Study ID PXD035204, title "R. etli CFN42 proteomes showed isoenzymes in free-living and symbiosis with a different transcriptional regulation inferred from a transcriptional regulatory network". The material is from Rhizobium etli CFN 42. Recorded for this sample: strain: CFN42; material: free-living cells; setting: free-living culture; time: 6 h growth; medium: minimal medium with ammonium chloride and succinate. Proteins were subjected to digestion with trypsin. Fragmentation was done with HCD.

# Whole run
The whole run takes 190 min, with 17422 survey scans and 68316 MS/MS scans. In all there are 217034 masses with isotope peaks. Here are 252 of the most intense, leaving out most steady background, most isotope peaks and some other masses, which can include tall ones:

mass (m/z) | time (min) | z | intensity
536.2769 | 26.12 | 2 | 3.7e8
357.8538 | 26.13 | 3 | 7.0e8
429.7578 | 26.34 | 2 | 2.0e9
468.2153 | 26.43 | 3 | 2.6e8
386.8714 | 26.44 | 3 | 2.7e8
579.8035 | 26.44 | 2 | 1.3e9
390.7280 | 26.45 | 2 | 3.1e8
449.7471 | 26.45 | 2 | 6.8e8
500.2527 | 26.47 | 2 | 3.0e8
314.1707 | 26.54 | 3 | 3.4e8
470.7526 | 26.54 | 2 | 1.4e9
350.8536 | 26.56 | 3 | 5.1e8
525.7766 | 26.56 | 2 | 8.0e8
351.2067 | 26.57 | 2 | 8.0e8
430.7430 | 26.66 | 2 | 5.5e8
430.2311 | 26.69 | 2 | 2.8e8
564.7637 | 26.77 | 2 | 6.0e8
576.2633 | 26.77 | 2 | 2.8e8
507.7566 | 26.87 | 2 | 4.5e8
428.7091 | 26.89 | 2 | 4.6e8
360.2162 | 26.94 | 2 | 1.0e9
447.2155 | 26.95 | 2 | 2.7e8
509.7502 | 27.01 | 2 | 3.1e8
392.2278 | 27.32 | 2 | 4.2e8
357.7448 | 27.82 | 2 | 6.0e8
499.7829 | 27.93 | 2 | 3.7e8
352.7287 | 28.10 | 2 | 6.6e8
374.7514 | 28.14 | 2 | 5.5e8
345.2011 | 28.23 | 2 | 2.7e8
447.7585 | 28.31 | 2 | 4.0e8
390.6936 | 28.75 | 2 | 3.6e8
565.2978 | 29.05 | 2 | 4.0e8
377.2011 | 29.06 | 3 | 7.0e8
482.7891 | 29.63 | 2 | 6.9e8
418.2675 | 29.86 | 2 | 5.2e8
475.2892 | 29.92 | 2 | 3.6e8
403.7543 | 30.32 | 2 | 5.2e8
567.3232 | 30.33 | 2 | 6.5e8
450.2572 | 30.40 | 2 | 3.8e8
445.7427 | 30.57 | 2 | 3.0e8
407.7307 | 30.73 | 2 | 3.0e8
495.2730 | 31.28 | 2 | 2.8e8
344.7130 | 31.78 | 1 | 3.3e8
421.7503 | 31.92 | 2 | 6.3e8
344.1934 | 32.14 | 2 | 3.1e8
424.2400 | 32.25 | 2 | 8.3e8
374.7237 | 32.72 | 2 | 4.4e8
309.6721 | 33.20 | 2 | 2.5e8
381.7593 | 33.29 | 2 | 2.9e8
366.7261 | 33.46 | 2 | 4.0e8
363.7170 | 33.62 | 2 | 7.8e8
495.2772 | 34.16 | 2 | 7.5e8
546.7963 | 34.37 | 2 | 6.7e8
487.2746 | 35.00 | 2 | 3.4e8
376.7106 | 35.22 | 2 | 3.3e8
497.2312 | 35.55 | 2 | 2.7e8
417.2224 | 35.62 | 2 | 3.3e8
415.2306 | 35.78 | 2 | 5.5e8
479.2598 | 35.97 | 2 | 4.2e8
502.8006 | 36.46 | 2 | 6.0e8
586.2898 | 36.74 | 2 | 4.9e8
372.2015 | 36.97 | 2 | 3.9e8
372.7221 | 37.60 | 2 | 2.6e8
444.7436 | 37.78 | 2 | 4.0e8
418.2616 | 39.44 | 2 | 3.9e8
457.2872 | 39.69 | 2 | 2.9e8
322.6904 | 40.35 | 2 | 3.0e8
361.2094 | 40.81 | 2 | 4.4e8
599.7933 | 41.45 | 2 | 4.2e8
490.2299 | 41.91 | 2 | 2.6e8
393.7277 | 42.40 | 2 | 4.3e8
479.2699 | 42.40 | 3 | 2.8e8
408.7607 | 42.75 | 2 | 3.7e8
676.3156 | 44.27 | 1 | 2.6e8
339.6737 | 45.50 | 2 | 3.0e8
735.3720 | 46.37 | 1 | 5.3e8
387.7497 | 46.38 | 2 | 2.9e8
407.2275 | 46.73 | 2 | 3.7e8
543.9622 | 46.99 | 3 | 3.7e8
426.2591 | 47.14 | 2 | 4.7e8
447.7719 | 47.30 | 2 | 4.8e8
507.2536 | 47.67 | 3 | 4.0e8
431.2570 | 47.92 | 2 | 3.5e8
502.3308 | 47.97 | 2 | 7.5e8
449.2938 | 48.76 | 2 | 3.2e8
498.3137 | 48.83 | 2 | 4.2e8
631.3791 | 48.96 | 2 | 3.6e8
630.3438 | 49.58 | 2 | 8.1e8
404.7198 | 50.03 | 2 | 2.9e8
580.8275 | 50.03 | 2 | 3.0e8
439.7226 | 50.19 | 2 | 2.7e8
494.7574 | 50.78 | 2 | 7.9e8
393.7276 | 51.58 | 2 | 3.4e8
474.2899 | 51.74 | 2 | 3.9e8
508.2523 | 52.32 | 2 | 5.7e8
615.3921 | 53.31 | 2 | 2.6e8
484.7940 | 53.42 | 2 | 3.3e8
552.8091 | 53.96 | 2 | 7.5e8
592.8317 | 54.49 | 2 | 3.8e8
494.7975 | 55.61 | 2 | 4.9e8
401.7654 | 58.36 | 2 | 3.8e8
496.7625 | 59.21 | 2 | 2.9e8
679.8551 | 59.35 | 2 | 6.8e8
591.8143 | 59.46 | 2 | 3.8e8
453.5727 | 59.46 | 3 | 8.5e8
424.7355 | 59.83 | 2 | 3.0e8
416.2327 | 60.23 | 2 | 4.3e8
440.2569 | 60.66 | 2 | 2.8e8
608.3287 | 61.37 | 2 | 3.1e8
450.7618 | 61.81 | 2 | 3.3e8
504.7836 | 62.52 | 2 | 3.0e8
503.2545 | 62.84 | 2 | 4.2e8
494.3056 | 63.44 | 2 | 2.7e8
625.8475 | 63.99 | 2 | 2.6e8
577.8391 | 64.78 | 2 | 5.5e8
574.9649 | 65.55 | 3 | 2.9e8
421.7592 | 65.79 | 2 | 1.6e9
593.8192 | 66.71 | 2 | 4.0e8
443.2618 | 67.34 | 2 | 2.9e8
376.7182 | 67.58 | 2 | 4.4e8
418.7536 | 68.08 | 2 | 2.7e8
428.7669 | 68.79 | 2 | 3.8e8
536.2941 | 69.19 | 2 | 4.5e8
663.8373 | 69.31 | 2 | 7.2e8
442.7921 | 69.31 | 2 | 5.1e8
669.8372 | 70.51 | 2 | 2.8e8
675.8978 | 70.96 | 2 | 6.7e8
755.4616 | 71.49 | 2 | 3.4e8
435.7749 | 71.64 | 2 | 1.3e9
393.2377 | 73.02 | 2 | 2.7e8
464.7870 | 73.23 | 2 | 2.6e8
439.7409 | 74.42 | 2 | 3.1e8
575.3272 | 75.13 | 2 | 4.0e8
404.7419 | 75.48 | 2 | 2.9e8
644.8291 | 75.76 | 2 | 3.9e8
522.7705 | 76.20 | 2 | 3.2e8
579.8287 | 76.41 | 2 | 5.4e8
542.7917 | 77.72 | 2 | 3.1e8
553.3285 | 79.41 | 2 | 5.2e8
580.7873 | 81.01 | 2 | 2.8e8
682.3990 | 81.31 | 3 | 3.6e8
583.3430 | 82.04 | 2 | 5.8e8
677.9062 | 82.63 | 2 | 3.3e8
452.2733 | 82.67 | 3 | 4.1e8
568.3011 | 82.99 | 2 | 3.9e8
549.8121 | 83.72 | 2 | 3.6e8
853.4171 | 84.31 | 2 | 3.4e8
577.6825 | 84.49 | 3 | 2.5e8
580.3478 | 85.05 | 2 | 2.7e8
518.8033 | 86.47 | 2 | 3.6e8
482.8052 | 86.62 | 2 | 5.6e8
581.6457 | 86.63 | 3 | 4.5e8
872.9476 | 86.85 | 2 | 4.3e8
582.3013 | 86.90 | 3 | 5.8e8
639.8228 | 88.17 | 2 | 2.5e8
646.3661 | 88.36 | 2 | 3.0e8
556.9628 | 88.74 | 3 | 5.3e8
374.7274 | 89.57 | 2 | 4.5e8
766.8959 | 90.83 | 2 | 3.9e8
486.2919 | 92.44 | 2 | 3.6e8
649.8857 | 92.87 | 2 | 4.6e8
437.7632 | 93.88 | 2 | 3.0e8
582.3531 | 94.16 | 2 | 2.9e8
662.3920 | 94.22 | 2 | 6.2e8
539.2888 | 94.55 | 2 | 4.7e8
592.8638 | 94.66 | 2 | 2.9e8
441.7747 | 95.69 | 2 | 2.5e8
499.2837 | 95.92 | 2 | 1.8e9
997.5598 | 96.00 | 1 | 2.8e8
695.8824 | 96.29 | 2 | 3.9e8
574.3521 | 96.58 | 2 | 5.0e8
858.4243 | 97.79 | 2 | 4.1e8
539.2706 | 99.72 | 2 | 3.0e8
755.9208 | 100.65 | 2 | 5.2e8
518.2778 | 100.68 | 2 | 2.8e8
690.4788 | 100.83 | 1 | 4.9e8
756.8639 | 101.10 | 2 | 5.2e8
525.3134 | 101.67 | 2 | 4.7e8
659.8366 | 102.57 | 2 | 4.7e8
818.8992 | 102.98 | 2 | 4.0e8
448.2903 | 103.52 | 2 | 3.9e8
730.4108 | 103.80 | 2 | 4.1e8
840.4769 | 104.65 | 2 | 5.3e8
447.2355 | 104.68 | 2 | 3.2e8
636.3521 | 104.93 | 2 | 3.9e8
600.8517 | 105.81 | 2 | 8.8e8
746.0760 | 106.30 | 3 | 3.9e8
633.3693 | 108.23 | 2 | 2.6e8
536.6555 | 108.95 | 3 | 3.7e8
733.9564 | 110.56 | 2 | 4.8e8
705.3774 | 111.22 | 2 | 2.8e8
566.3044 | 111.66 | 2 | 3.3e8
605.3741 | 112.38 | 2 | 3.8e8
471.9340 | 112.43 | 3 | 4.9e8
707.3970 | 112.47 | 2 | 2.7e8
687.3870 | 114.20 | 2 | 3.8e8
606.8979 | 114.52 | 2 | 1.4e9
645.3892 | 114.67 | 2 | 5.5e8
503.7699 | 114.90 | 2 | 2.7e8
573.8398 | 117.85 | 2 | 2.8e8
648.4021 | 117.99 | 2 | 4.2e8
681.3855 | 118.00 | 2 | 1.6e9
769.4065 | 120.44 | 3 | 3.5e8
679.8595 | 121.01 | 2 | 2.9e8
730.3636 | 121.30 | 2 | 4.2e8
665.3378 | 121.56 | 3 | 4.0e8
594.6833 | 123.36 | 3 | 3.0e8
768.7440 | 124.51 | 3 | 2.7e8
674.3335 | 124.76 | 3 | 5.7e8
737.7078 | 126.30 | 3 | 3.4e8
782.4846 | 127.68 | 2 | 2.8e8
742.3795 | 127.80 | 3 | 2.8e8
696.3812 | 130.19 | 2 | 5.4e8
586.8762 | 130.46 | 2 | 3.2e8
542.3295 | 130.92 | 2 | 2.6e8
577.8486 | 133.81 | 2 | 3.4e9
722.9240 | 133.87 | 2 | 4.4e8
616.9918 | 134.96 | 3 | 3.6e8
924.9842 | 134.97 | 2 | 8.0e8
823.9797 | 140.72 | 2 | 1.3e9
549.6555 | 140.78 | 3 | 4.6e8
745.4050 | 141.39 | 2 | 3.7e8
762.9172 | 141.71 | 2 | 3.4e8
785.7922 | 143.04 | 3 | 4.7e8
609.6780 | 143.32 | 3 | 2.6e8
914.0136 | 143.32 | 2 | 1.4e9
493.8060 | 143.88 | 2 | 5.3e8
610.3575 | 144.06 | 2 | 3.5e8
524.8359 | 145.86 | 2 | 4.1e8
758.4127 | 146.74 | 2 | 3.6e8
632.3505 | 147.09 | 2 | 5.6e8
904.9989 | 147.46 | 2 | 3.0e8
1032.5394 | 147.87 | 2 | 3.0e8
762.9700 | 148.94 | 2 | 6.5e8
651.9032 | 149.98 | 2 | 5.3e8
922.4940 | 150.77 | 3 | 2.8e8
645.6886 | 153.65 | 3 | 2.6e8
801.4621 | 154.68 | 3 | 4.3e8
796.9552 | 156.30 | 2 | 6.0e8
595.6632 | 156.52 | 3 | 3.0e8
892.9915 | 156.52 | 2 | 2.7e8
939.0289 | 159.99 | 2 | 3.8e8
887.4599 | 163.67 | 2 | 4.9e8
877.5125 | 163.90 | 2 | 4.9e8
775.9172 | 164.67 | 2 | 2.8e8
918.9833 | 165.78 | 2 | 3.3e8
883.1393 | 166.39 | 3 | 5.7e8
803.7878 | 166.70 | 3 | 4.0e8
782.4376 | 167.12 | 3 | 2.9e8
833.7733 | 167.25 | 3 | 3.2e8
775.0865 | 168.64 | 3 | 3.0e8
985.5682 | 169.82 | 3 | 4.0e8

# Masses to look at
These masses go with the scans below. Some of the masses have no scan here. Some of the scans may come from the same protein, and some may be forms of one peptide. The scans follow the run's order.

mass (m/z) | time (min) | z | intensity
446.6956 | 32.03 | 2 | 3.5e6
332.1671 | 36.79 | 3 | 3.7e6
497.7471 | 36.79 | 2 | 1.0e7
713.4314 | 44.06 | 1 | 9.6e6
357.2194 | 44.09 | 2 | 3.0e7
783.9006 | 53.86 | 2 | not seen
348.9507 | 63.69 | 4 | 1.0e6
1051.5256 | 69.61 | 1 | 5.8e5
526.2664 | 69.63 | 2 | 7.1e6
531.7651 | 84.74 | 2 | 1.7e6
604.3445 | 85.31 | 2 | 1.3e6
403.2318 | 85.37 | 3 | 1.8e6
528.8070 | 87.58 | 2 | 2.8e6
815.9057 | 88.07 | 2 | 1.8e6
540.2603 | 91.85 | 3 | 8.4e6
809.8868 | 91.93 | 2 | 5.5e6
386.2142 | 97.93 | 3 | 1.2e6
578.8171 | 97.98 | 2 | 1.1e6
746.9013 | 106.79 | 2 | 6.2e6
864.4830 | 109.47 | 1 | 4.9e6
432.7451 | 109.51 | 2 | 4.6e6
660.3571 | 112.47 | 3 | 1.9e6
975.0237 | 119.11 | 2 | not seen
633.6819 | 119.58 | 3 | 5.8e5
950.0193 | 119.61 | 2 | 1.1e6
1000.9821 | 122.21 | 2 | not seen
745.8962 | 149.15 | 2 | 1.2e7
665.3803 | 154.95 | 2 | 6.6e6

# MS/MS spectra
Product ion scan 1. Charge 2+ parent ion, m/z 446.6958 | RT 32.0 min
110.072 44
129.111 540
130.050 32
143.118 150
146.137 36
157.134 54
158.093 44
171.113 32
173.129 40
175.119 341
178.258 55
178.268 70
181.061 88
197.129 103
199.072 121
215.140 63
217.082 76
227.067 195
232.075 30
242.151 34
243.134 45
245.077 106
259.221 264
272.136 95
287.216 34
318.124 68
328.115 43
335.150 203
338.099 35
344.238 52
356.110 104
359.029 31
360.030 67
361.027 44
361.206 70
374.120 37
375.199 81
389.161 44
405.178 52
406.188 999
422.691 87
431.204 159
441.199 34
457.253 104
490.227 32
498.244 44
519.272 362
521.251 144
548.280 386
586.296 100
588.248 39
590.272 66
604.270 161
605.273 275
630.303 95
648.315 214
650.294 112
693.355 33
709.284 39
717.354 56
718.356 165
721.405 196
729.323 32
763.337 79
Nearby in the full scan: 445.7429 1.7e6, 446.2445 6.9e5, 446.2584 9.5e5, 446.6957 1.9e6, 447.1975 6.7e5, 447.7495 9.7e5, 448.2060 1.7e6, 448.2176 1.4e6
Candidate peptides: {"EDEIAC[+57.0215]R": 0.99}
From: Amino acid ABC transporter, permease protein (braE, Q2K4Z8)
Assignments: {"158.093": "y1-NH3", "175.119": "y1", "217.082": "a2", "227.067": "b2-H2O", "245.077": "b2", "318.124": "y2-NH3", "335.150": "y2", "356.110": "b3-H2O", "374.120": "b3", "389.161": "y3-NH3", "406.188": "y3", "519.272": "y4", "630.303": "y5-H2O", "648.315": "y5", "763.337": "y6"}

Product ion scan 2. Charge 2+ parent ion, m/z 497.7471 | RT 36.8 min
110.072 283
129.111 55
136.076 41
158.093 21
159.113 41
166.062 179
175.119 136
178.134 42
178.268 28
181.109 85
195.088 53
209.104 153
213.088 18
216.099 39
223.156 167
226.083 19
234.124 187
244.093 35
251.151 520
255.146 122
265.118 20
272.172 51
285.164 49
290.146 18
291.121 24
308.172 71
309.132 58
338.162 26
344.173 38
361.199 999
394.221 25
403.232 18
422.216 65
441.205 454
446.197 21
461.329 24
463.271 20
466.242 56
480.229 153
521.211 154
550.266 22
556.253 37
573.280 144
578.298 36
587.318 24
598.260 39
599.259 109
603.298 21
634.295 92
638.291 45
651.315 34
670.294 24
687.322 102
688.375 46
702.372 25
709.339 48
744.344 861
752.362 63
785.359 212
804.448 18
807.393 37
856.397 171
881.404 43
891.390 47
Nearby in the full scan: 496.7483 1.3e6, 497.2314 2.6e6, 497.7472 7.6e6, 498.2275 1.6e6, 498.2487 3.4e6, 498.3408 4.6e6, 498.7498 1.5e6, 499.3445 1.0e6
Candidate peptides: {"LHGNPDWR": 0.99}
From: Hypothetical conserved protein (RHE_CH01168, Q2KB13)
Assignments: {"110.072": "immonium H", "158.093": "y1-NH3", "175.119": "y1", "195.088": "int. HG", "213.088": "int. PD", "223.156": "a2", "251.151": "b2", "308.172": "b3", "309.132": "int. HGN", "344.173": "y2-NH3", "361.199": "y2", "394.221": "a4", "422.216": "b4", "441.205": "y7^2+", "556.253": "y4-NH3", "573.280": "y4", "634.295": "b6", "670.294": "y5-NH3", "687.322": "y5", "744.344": "y6", "881.404": "y7"}
Probable co-eluting peptide: HAFGDQYR, 2+, precursor 497.23. Ions: b2 209.104, y3 466.242, y5 638.291, y6 785.359, y7 856.397

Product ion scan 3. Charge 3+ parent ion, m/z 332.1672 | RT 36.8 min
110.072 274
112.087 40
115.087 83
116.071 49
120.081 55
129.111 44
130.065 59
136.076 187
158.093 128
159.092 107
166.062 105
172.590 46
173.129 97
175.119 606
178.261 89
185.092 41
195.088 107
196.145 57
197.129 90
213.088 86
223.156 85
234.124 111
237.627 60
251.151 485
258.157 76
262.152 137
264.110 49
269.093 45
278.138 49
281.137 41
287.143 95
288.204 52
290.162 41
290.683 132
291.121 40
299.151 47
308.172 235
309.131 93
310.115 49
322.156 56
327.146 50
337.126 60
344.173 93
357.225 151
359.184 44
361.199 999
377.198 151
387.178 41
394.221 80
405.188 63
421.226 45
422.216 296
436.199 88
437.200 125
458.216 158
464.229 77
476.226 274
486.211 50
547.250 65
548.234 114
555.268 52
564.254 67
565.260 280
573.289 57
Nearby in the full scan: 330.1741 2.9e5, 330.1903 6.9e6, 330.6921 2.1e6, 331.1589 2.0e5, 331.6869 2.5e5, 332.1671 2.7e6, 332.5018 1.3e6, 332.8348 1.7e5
The same neutral mass as scan 2, in a different charge state and at about the same time. The peaks in common include that scan's b2, b3, b4, y1 and y2.
Candidate peptides: {"LHGNPDWR": 0.99}
From: Hypothetical conserved protein (RHE_CH01168, Q2KB13)
Assignments: {"110.072": "immonium H", "112.087": "immonium R-NH3", "158.093": "y1-NH3", "159.092": "immonium W", "172.590": "y2-NH3^2+", "175.119": "y1", "185.092": "int. PD-CO", "195.088": "int. HG", "213.088": "int. PD", "223.156": "a2", "251.151": "b2", "278.138": "y4-H2O^2+", "287.143": "y4^2+", "290.162": "b3-H2O", "308.172": "b3", "309.131": "int. HGN", "344.173": "y2-NH3", "361.199": "y2", "394.221": "a4", "405.188": "b4-NH3", "422.216": "b4", "458.216": "y3-H2O", "476.226": "y3", "555.268": "y4-H2O"}

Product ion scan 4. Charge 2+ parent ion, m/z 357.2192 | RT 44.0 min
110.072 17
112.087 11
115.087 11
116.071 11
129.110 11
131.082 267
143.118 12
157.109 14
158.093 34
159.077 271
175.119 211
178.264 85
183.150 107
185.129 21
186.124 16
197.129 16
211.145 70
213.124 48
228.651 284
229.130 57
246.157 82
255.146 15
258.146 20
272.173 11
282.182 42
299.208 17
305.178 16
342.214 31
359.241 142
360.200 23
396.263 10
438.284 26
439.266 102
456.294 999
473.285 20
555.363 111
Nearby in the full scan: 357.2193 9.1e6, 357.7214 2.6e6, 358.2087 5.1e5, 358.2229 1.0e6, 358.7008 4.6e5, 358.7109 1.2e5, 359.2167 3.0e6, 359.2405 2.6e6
Candidate peptides: {"SAVPLAR": 0.99}
From: 4-hydroxy-2-oxoglutarate aldolase/2-dehydro-3-deoxyphosphogluconate aldolase protein (eda, Q2K446)
Assignments: {"112.087": "immonium R-NH3", "131.082": "a2", "157.109": "y1-H2O", "158.093": "y1-NH3", "159.077": "b2", "175.119": "y1", "183.150": "int. PL-CO", "185.129": "int. LA", "197.129": "int. VP", "211.145": "int. PL", "228.651": "y4^2+", "229.130": "y2-NH3", "246.157": "y2", "258.146": "b3", "282.182": "int. PLA", "342.214": "y3-NH3", "359.241": "y3", "438.284": "y4-H2O", "439.266": "y4-NH3", "456.294": "y4", "555.363": "y5"}

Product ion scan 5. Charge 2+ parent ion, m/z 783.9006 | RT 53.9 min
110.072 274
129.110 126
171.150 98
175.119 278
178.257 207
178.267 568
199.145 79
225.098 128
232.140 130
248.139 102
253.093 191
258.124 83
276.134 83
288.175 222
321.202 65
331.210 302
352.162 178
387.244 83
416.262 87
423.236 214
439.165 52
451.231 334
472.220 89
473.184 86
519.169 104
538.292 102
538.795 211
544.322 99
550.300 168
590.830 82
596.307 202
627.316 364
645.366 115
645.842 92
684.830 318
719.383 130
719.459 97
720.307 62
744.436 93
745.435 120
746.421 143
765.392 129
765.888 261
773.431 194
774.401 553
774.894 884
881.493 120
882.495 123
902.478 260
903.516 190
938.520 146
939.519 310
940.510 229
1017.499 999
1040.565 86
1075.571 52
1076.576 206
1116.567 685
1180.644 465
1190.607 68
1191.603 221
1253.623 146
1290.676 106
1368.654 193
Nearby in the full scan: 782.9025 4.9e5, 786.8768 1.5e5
Candidate peptides: {"VVDHVDETQQALGR": 0.99}
From: UPF0276 protein RHE_CH00595 (RHE_CH00595, Q2KCM5)
Assignments: {"110.072": "immonium H", "171.150": "a2", "175.119": "y1", "199.145": "b2", "225.098": "int. DH-CO", "232.140": "y2", "253.093": "int. DH", "352.162": "int. VDH", "416.262": "y4", "423.236": "a4", "451.231": "b4", "544.322": "y5", "550.300": "b5", "627.316": "y11^2+", "684.830": "y12^2+", "773.431": "y7", "774.894": "parent-H2O^2+", "902.478": "y8", "1017.499": "y9", "1116.567": "y10", "1253.623": "y11", "1368.654": "y12"}

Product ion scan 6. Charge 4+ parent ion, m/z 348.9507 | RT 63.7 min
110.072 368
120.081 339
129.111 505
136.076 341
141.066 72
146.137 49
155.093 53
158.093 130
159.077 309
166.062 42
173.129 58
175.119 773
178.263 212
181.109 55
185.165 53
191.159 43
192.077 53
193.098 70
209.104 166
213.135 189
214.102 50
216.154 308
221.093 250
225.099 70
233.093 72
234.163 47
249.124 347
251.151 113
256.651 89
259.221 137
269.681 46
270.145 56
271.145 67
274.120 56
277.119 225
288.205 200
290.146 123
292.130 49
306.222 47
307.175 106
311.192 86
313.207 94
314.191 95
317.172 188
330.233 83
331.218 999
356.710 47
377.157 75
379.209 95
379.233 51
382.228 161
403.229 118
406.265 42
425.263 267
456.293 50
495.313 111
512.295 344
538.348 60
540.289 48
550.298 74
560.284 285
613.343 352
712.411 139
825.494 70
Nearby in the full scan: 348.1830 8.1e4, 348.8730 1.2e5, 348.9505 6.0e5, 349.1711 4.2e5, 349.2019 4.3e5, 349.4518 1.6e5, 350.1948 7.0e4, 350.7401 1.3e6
Candidate peptides: none found

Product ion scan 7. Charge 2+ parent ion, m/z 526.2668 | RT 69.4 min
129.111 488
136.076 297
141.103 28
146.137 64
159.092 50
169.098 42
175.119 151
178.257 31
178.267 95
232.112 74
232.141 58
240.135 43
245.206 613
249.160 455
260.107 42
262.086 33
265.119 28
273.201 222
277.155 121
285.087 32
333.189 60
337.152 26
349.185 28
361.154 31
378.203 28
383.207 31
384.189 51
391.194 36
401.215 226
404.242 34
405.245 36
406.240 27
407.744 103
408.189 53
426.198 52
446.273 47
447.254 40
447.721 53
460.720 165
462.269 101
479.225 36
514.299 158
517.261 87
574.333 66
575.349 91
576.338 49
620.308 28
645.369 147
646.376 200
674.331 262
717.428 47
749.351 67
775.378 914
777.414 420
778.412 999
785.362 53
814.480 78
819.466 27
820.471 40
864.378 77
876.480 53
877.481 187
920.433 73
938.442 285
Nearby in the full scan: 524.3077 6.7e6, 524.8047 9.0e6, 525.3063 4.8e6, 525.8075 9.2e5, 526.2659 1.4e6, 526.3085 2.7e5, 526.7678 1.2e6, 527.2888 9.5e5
Candidate peptides: {"IYTC[+57.0215]LPER": 0.99}
From: Hypothetical conserved protein (RHE_CH01051, Q2KBC6)
Assignments: {"136.076": "immonium Y", "175.119": "y1", "249.160": "a2", "277.155": "b2", "378.203": "b3", "383.207": "y3-H2O", "384.189": "y3-NH3", "401.215": "y3", "460.720": "y7-H2O^2+", "514.299": "y4", "517.261": "parent-H2O^2+", "674.331": "y5", "775.378": "y6", "920.433": "y7-H2O", "938.442": "y7"}

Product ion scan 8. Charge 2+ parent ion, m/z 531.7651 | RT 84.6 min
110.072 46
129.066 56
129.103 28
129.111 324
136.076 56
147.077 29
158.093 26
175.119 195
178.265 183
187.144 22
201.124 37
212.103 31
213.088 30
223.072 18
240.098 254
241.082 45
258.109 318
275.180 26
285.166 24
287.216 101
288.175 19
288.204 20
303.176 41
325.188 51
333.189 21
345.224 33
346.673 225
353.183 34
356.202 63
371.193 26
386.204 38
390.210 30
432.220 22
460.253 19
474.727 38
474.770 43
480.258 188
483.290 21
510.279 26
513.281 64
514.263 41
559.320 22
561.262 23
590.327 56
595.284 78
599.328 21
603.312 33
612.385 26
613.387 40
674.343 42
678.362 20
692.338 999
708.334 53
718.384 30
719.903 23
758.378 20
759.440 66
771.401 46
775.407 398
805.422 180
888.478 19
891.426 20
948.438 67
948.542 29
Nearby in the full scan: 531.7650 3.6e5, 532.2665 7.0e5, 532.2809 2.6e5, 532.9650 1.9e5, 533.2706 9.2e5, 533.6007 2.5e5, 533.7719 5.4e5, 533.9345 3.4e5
Candidate peptides: {"EQIPDFSAR": 0.99}
From: histidine kinase (chvG, Q2KE68)
Assignments: {"158.093": "y1-NH3", "175.119": "y1", "213.088": "int. PD", "240.098": "b2-H2O", "241.082": "b2-NH3", "258.109": "b2", "333.189": "y3", "346.673": "y6^2+", "353.183": "b3-H2O", "371.193": "b3", "480.258": "y4", "595.284": "y5", "692.338": "y6", "805.422": "y7"}

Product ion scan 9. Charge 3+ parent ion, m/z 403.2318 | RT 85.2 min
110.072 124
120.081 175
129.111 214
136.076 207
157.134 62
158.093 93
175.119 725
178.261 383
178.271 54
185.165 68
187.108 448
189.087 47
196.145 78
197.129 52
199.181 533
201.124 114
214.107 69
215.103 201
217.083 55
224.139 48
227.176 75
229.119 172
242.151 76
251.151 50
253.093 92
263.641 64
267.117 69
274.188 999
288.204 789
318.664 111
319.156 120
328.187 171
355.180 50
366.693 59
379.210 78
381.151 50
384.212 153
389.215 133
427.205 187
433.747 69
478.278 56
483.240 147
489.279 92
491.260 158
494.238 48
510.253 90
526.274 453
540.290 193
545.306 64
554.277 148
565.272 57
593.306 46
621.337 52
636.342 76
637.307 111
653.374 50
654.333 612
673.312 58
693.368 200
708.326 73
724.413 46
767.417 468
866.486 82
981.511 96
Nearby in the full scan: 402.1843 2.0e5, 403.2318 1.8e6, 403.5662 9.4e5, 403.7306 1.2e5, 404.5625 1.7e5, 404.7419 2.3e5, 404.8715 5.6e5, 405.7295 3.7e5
Candidate peptides: {"LLDVIQHDVR": 0.99}
From: histidine kinase (chvG, Q2KE68)
Assignments: {"110.072": "immonium H", "158.093": "y1-NH3", "175.119": "y1", "187.108": "int. DV-CO", "199.181": "a2", "201.124": "int. LD-CO", "215.103": "int. DV", "227.176": "b2", "229.119": "int. LD", "242.151": "int. IQ", "253.093": "int. HD", "263.641": "y4^2+", "274.188": "y2", "318.664": "y5-H2O^2+", "319.156": "y5-NH3^2+", "328.187": "int. LDV", "379.210": "int. IQH", "381.151": "int. QHD", "384.212": "y6^2+", "389.215": "y3", "433.747": "y7^2+", "478.278": "int. VIQH", "491.260": "y8^2+", "494.238": "int. IQHD", "526.274": "y4", "637.307": "y5-NH3", "654.333": "y5", "767.417": "y6", "866.486": "y7", "981.511": "y8"}

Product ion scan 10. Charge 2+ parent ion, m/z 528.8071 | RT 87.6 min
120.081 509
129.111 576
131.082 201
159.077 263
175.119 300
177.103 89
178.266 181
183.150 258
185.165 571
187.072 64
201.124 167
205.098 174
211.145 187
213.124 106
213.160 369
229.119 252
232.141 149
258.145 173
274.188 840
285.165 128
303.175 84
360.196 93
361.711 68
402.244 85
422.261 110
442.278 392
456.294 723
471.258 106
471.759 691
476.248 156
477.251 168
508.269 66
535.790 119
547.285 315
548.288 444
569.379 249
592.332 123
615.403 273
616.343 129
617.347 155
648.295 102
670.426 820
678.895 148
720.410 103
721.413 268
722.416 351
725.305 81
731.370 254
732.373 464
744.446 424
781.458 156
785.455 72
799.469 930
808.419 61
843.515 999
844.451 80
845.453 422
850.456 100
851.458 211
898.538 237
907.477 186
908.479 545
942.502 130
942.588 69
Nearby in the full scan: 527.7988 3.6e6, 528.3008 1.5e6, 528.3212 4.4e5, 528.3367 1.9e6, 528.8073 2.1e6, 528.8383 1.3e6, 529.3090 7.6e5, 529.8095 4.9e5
Candidate peptides: {"SAVETLPLAR": 0.99}
From: histidine kinase (chvG, Q2KE68)
Assignments: {"131.082": "a2", "159.077": "b2", "175.119": "y1", "258.145": "b3", "456.294": "y4", "569.379": "y5", "670.426": "y6", "781.458": "y7-H2O", "799.469": "y7", "898.538": "y8"}

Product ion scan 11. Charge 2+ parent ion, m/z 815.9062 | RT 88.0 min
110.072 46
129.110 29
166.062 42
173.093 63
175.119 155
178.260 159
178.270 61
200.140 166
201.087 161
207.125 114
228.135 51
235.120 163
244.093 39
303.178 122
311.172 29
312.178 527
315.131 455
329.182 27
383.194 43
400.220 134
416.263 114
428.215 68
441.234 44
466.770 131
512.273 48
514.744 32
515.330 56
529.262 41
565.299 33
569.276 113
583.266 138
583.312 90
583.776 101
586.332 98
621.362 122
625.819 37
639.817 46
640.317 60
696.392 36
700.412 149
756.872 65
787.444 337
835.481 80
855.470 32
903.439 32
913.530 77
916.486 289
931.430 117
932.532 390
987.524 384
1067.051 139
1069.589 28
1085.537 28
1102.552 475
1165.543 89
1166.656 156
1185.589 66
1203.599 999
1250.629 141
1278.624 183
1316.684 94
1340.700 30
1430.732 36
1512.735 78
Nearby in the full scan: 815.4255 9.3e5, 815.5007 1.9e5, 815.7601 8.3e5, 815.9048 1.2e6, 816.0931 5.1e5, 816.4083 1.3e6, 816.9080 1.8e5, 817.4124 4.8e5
Candidate peptides: {"AENITDAESGQVLGAR": 0.99}
From: histidine kinase (chvG, Q2KE68)
Assignments: {"173.093": "a2", "175.119": "y1", "200.140": "int. NI-CO", "201.087": "b2", "228.135": "int. NI", "244.093": "int. EN", "303.178": "y3", "311.172": "int. NIT-H2O", "315.131": "b3", "329.182": "int. NIT", "400.220": "a4", "416.263": "y4", "428.215": "b4", "515.330": "y5", "529.262": "b5", "700.412": "y7", "787.444": "y8", "916.486": "y9", "987.524": "y10", "1102.552": "y11", "1185.589": "y12-H2O", "1203.599": "y12", "1316.684": "y13", "1430.732": "y14"}

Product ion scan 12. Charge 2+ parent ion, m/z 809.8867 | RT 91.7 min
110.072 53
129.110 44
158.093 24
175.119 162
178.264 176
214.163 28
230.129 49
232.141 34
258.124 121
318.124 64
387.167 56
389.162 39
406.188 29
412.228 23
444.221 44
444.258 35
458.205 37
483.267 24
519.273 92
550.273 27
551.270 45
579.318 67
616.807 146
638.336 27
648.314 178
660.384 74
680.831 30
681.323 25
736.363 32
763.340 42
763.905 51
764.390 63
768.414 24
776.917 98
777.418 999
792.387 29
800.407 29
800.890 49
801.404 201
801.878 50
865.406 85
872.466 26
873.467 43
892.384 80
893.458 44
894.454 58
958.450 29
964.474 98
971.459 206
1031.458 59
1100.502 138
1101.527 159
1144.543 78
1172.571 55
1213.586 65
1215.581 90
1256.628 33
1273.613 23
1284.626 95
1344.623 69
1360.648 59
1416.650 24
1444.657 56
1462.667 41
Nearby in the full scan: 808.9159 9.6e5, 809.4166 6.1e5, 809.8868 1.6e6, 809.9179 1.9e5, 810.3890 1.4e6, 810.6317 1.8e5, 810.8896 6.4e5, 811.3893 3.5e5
Against scan 1, the neutral mass is about 726.38 Da heavier. The peaks in common include scan 1's y1, y3, y4, y5 and y6. Moved by the same mass: scan 1's b2 to 971.459 (b8 here), b3 to 1100.502 (b9 here).
Candidate peptides: {"AWEALREDEIAC[+57.0215]R": 0.99}
From: Amino acid ABC transporter, permease protein (braE, Q2K4Z8)
Assignments: {"158.093": "y1-NH3", "175.119": "y1", "230.129": "a2", "258.124": "b2", "318.124": "y2-NH3", "387.167": "b3", "389.162": "y3-NH3", "406.188": "y3", "458.205": "b4", "519.273": "y4", "616.807": "y10^2+", "648.314": "y5", "681.323": "y11^2+", "763.340": "y6", "892.384": "y7", "971.459": "b8", "1031.458": "y8-NH3", "1100.502": "b9", "1144.543": "y9-NH3", "1213.586": "b10", "1215.581": "y10-NH3", "1256.628": "a11", "1284.626": "b11", "1344.623": "y11-NH3", "1444.657": "b12"}

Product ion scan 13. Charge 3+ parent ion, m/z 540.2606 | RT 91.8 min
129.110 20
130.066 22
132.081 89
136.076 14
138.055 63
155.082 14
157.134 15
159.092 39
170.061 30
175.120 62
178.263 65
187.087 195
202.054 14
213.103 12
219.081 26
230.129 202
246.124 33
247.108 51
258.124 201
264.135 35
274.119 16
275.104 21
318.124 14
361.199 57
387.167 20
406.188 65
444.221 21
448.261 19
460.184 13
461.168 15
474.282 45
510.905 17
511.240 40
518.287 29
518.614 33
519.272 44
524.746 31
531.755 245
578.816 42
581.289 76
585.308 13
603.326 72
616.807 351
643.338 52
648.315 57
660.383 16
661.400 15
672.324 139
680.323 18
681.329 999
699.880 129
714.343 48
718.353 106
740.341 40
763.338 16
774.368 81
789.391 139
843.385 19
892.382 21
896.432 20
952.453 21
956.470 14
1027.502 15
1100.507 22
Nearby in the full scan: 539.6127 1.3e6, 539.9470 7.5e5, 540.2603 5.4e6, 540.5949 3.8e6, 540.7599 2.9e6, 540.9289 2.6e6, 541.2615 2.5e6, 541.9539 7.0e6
The same neutral mass as scan 12, at another charge and at about the same time. The peaks in common include scan 12's y1, y3, y4, y5, y6, y7, y10^2+ and y11^2+.
Candidate peptides: {"AWEALREDEIAC[+57.0215]R": 0.99}
From: Amino acid ABC transporter, permease protein (braE, Q2K4Z8)
Assignments: {"159.092": "immonium W", "175.120": "y1", "230.129": "a2", "258.124": "b2", "318.124": "y2-NH3", "387.167": "b3", "406.188": "y3", "519.272": "y4", "524.746": "y8^2+", "581.289": "y9^2+", "616.807": "y10^2+", "648.315": "y5", "672.324": "y11-H2O^2+", "681.329": "y11^2+", "763.338": "y6", "774.368": "y12^2+", "892.382": "y7", "1100.507": "b9"}

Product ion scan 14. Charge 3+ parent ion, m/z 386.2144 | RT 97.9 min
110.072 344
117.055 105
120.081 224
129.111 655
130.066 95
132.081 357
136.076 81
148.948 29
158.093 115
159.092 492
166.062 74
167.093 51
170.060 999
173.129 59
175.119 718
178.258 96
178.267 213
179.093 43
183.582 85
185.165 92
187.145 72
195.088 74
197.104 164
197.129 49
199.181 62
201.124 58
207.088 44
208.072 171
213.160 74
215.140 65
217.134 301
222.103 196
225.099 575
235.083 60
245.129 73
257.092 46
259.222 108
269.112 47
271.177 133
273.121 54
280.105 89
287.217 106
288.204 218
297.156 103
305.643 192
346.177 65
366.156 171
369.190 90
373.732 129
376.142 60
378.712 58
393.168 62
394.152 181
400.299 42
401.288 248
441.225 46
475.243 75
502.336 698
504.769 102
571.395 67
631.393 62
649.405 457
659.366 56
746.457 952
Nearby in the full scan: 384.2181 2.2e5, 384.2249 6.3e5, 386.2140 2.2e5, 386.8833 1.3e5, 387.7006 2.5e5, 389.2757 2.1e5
Candidate peptides: {"WSHPFTLIR": 0.99}
From: histidine kinase (chvG, Q2KE68)
Assignments: {"110.072": "immonium H", "120.081": "immonium F", "158.093": "y1-NH3", "159.092": "immonium W", "175.119": "y1", "187.145": "int. TL-CO", "197.104": "int. SH-CO", "197.129": "int. TL-H2O", "207.088": "int. SH-H2O", "215.140": "int. TL", "217.134": "int. PF-CO", "225.099": "int. SH", "245.129": "int. PF", "271.177": "y2-NH3", "288.204": "y2", "346.177": "int. PFT", "373.732": "y6^2+", "393.168": "b3-H2O", "401.288": "y3", "502.336": "y4", "631.393": "y5-H2O", "649.405": "y5", "746.457": "y6"}

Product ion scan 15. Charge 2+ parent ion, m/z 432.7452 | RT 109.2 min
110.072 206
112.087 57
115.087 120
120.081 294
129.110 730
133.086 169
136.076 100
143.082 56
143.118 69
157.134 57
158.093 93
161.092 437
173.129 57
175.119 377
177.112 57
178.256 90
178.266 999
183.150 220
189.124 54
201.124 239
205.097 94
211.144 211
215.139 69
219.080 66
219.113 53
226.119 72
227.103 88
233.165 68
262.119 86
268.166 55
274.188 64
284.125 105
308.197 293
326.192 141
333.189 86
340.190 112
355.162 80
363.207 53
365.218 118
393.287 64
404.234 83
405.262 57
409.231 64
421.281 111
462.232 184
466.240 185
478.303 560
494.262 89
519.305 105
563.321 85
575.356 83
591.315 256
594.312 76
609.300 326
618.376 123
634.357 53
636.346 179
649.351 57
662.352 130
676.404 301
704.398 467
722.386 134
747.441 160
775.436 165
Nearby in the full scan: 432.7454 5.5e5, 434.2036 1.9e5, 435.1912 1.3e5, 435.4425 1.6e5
Candidate peptides: {"LPPIGPEAA": 0.98}
From: Phosphate acyltransferase (plsX, Q2KA02)
Assignments: {"143.082": "y2-H2O", "161.092": "y2", "183.150": "a2", "211.144": "b2", "268.166": "int. PIG", "284.125": "int. GPE", "308.197": "b3", "355.162": "int. GPEA", "365.218": "int. PPIG", "393.287": "a4", "421.281": "b4", "478.303": "b5", "494.262": "int. PIGPE", "575.356": "b6", "591.315": "int. PPIGPE", "676.404": "a7", "704.398": "b7", "747.441": "a8", "775.436": "b8"}

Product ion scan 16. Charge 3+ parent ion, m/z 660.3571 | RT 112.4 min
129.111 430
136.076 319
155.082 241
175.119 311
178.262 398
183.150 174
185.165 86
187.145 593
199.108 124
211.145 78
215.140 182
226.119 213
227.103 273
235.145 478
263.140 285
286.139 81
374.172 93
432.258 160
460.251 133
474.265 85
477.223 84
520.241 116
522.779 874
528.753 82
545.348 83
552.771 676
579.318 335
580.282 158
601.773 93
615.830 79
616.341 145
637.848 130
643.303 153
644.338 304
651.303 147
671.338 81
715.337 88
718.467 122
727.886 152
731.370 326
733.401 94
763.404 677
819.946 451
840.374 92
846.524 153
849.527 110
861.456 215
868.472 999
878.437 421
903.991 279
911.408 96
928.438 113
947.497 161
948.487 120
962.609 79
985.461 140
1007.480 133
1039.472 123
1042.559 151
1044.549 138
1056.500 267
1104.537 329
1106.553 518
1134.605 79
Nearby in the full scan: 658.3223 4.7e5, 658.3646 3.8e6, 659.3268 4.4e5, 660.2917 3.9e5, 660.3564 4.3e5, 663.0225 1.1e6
Candidate peptides: unknown

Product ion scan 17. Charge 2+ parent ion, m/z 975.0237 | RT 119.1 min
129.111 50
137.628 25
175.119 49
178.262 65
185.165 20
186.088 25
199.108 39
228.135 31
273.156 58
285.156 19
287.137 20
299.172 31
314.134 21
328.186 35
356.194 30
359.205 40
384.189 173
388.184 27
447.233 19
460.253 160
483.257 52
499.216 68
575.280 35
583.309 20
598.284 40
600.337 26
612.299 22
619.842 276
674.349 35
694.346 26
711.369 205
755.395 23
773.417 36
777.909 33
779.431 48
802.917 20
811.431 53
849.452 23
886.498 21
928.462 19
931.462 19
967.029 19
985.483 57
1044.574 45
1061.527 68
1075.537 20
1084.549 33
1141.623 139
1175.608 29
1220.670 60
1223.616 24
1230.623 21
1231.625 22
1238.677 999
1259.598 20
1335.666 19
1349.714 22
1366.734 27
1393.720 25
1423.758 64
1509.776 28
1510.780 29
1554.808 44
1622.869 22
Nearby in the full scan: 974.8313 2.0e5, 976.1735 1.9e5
Candidate peptides: {"VLDPTGQPPGTIVVDTPSR": 0.99}
From: Hypothetical conserved protein (RHE_CH01168, Q2KB13)
Assignments: {"175.119": "y1", "185.165": "a2", "186.088": "int. GQ", "199.108": "int. PT", "287.137": "int. TGQ", "314.134": "int. DPT", "328.186": "b3", "359.205": "y3", "384.189": "int. PTGQ", "460.253": "y4", "575.280": "y5", "583.309": "b6", "619.842": "y12^2+", "674.349": "y6", "694.346": "b7-NH3", "711.369": "b7", "773.417": "y7", "802.917": "y16-NH3^2+", "811.431": "y16^2+", "886.498": "y8", "1044.574": "y10", "1141.623": "y11", "1220.670": "y12-H2O", "1238.677": "y12", "1349.714": "y13-NH3", "1366.734": "y13", "1423.758": "y14"}

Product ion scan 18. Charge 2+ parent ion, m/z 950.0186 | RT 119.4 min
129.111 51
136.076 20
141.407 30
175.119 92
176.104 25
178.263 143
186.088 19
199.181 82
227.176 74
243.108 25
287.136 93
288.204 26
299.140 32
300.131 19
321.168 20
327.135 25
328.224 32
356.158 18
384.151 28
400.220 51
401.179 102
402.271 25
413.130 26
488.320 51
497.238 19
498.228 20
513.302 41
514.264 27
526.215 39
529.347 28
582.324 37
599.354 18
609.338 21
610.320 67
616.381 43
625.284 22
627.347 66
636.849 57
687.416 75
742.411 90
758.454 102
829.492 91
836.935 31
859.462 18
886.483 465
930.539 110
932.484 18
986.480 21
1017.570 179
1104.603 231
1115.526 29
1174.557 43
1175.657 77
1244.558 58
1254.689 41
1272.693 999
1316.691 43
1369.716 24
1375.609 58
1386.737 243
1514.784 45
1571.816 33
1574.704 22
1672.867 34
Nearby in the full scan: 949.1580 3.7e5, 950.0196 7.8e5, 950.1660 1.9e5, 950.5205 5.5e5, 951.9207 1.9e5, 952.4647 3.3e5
Candidate peptides: {"LITGQNPASSTAAAQSLLR": 0.99}
From: Hypothetical conserved protein (RHE_PF00538, Q2JYA9)
Assignments: {"175.119": "y1", "186.088": "int. GQ", "199.181": "a2", "227.176": "b2", "243.108": "int. QN", "287.136": "int. TGQ", "288.204": "y2", "300.131": "int. GQN", "328.224": "b3", "400.220": "int. ITGQ", "401.179": "int. TGQN", "488.320": "y4", "513.302": "b5", "599.354": "y5-NH3", "609.338": "b6-H2O", "610.320": "b6-NH3", "616.381": "y5", "627.347": "b6", "636.849": "y13^2+", "687.416": "y6", "758.454": "y7", "829.492": "y8", "836.935": "y17^2+", "930.539": "y9", "1017.570": "y10", "1104.603": "y11", "1254.689": "y13-H2O", "1272.693": "y13", "1369.716": "y14-NH3", "1386.737": "y14", "1514.784": "y15", "1571.816": "y16", "1672.867": "y17"}

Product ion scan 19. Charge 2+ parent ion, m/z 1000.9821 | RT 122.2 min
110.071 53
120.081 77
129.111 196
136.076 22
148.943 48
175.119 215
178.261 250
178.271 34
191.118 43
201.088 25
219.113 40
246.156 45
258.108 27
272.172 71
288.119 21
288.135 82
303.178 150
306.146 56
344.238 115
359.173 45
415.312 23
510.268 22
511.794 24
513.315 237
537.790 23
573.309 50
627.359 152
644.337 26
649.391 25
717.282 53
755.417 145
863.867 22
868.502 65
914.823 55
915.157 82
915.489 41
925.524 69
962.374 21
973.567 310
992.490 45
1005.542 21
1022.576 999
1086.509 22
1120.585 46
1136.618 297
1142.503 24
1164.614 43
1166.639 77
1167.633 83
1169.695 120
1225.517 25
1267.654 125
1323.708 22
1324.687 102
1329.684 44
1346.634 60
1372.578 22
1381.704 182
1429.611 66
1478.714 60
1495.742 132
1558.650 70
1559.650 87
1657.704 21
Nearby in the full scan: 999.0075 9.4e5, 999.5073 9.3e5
Candidate peptides: {"AFSAENGGMNPGLQNPLGAR": 0.99}
From: a variant or close relative of Hypothetical conserved protein (RHE_CH01168, Q2KB13)
Assignments: {"120.081": "immonium F", "175.119": "y1", "191.118": "a2", "201.088": "int. AE", "219.113": "b2", "246.156": "y2", "288.119": "int. SAE", "288.135": "b3-H2O", "303.178": "y3", "306.146": "b3", "359.173": "b4-H2O", "510.268": "int. PGLQN", "511.794": "y10^2+", "513.315": "y5", "627.359": "y6", "717.282": "b8-NH3", "755.417": "y7", "868.502": "y8", "925.524": "y9", "962.374": "b10-NH3", "1005.542": "y10-NH3", "1022.576": "y10", "1136.618": "y11", "1267.654": "y12", "1324.687": "y13", "1381.704": "y14", "1478.714": "y15-NH3", "1495.742": "y15"}

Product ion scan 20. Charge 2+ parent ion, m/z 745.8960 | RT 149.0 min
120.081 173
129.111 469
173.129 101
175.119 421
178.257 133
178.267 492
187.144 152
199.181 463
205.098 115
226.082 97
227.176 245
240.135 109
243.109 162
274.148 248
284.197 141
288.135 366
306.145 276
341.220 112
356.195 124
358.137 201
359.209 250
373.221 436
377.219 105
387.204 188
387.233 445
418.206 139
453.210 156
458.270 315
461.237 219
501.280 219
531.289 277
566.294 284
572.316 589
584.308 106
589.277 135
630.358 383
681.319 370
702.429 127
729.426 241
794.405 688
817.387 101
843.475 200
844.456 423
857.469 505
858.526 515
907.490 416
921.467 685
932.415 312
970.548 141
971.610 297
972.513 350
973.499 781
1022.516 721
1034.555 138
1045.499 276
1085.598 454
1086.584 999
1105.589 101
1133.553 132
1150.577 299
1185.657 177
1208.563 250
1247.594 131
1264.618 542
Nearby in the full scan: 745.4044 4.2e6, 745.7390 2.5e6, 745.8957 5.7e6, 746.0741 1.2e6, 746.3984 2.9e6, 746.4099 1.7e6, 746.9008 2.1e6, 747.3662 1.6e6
Candidate peptides: {"LLNQDIIDLYDR": 0.99}
From: Hypothetical conserved protein (RHE_CH01168, Q2KB13)
Assignments: {"175.119": "y1", "199.181": "a2", "227.176": "b2", "341.220": "b3", "356.195": "int. LNQ", "358.137": "int. NQD", "453.210": "y3", "566.294": "y4", "584.308": "b5", "681.319": "y5", "794.405": "y6", "907.490": "y7", "1022.516": "y8", "1133.553": "y9-NH3", "1150.577": "y9", "1247.594": "y10-NH3", "1264.618": "y10"}
Probable co-eluting peptide: FGTVLENVVLNER, 2+, precursor 745.40. Ions: b2 205.098, b3 306.145, y3 418.206, y4 531.289, y5 630.358, y6 729.426, y7 843.475, y8 972.513, y9 1085.598

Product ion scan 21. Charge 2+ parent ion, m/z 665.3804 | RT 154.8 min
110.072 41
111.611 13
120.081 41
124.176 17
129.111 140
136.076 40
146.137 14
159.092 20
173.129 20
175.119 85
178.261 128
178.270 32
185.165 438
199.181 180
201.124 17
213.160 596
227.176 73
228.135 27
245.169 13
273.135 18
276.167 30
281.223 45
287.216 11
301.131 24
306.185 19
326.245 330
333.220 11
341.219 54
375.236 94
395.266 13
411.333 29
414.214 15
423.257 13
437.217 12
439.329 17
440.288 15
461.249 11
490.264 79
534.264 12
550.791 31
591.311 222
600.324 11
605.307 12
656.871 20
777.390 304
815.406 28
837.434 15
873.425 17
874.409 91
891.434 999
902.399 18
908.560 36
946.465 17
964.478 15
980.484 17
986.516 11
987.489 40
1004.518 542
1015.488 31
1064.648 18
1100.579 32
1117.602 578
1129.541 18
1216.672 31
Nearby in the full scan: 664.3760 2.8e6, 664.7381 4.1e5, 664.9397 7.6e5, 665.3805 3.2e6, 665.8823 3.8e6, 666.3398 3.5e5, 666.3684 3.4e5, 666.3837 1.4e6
Candidate peptides: {"LVLINWTDVTR": 0.99}
From: Amino acid ABC transporter, permease protein (braE, Q2K4Z8)
Assignments: {"159.092": "immonium W", "173.129": "int. VT-CO", "175.119": "y1", "185.165": "a2", "199.181": "int. LI-CO", "201.124": "int. VT", "213.160": "b2", "227.176": "int. LI", "228.135": "int. IN", "273.135": "int. NW-CO", "276.167": "y2", "301.131": "int. NW", "326.245": "b3", "341.219": "int. LIN", "375.236": "y3", "411.333": "a4", "414.214": "int. INW", "437.217": "y7-H2O^2+", "439.329": "b4", "440.288": "int. VLIN", "490.264": "y4", "550.791": "y9-NH3^2+", "591.311": "y5", "600.324": "y10-NH3^2+", "656.871": "parent-NH3^2+", "777.390": "y6", "873.425": "y7-H2O", "874.409": "y7-NH3", "891.434": "y7", "986.516": "y8-H2O", "987.489": "y8-NH3", "1004.518": "y8", "1100.579": "y9-NH3", "1117.602": "y9", "1216.672": "y10"}

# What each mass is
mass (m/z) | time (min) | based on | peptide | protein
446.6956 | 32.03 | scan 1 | EDEIAC[+57.0215]R | braE
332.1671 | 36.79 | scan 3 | LHGNPDWR | Hypothetical conserved protein (Q2KB13)
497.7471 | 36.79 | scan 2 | LHGNPDWR | Hypothetical conserved protein (Q2KB13)
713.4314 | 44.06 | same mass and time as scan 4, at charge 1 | SAVPLAR | eda
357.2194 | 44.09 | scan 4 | SAVPLAR | eda
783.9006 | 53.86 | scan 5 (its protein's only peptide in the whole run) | VVDHVDETQQALGR | UPF0276 protein RHE_CH00595 (Q2KCM5) (rests on one peptide)
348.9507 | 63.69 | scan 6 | not assigned | -
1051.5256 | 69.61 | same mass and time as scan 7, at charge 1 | IYTC[+57.0215]LPER | Hypothetical conserved protein (Q2KBC6)
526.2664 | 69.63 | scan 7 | IYTC[+57.0215]LPER | Hypothetical conserved protein (Q2KBC6)
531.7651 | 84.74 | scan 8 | EQIPDFSAR | chvG
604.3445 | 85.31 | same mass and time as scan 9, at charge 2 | LLDVIQHDVR | chvG
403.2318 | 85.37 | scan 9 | LLDVIQHDVR | chvG
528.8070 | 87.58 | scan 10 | SAVETLPLAR | chvG
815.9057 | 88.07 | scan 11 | AENITDAESGQVLGAR | chvG
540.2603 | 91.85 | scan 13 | AWEALREDEIAC[+57.0215]R | braE
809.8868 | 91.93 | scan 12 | AWEALREDEIAC[+57.0215]R | braE
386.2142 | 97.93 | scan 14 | WSHPFTLIR | chvG
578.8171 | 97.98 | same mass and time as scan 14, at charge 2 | WSHPFTLIR | chvG
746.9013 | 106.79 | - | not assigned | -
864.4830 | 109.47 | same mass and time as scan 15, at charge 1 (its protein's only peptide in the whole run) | LPPIGPEAA | plsX (rests on one peptide)
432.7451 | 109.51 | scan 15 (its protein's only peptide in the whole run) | LPPIGPEAA | plsX (rests on one peptide)
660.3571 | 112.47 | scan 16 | not assigned | -
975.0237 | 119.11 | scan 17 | VLDPTGQPPGTIVVDTPSR | Hypothetical conserved protein (Q2KB13)
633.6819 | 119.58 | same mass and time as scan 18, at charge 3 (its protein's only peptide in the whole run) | LITGQNPASSTAAAQSLLR | Hypothetical conserved protein (Q2JYA9) (rests on one peptide)
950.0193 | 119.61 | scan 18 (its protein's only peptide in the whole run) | LITGQNPASSTAAAQSLLR | Hypothetical conserved protein (Q2JYA9) (rests on one peptide)
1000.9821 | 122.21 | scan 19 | AFSAENGGMNPGLQNPLGAR | a variant or close relative of Hypothetical conserved protein (Q2KB13)
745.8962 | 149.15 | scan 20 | LLNQDIIDLYDR | Hypothetical conserved protein (Q2KB13)
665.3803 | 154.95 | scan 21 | LVLINWTDVTR | braE

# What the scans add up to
- Scans 1, 12, 13 and 21: 3 peptides of Amino acid ABC transporter, permease protein (braE, Q2K4Z8). These scans cover residues 231-241 and 309-321 of its 463 residues.
- Scans 2, 3, 17, 19 and 20: 4 peptides of Hypothetical conserved protein (RHE_CH01168, Q2KB13) or of its close relatives.
- Scans 8, 9, 10, 11 and 14: 5 peptides of histidine kinase (chvG, Q2KE68). These scans cover residues 41-49, 341-349, 394-403, 411-420 and 585-600 of its 611 residues.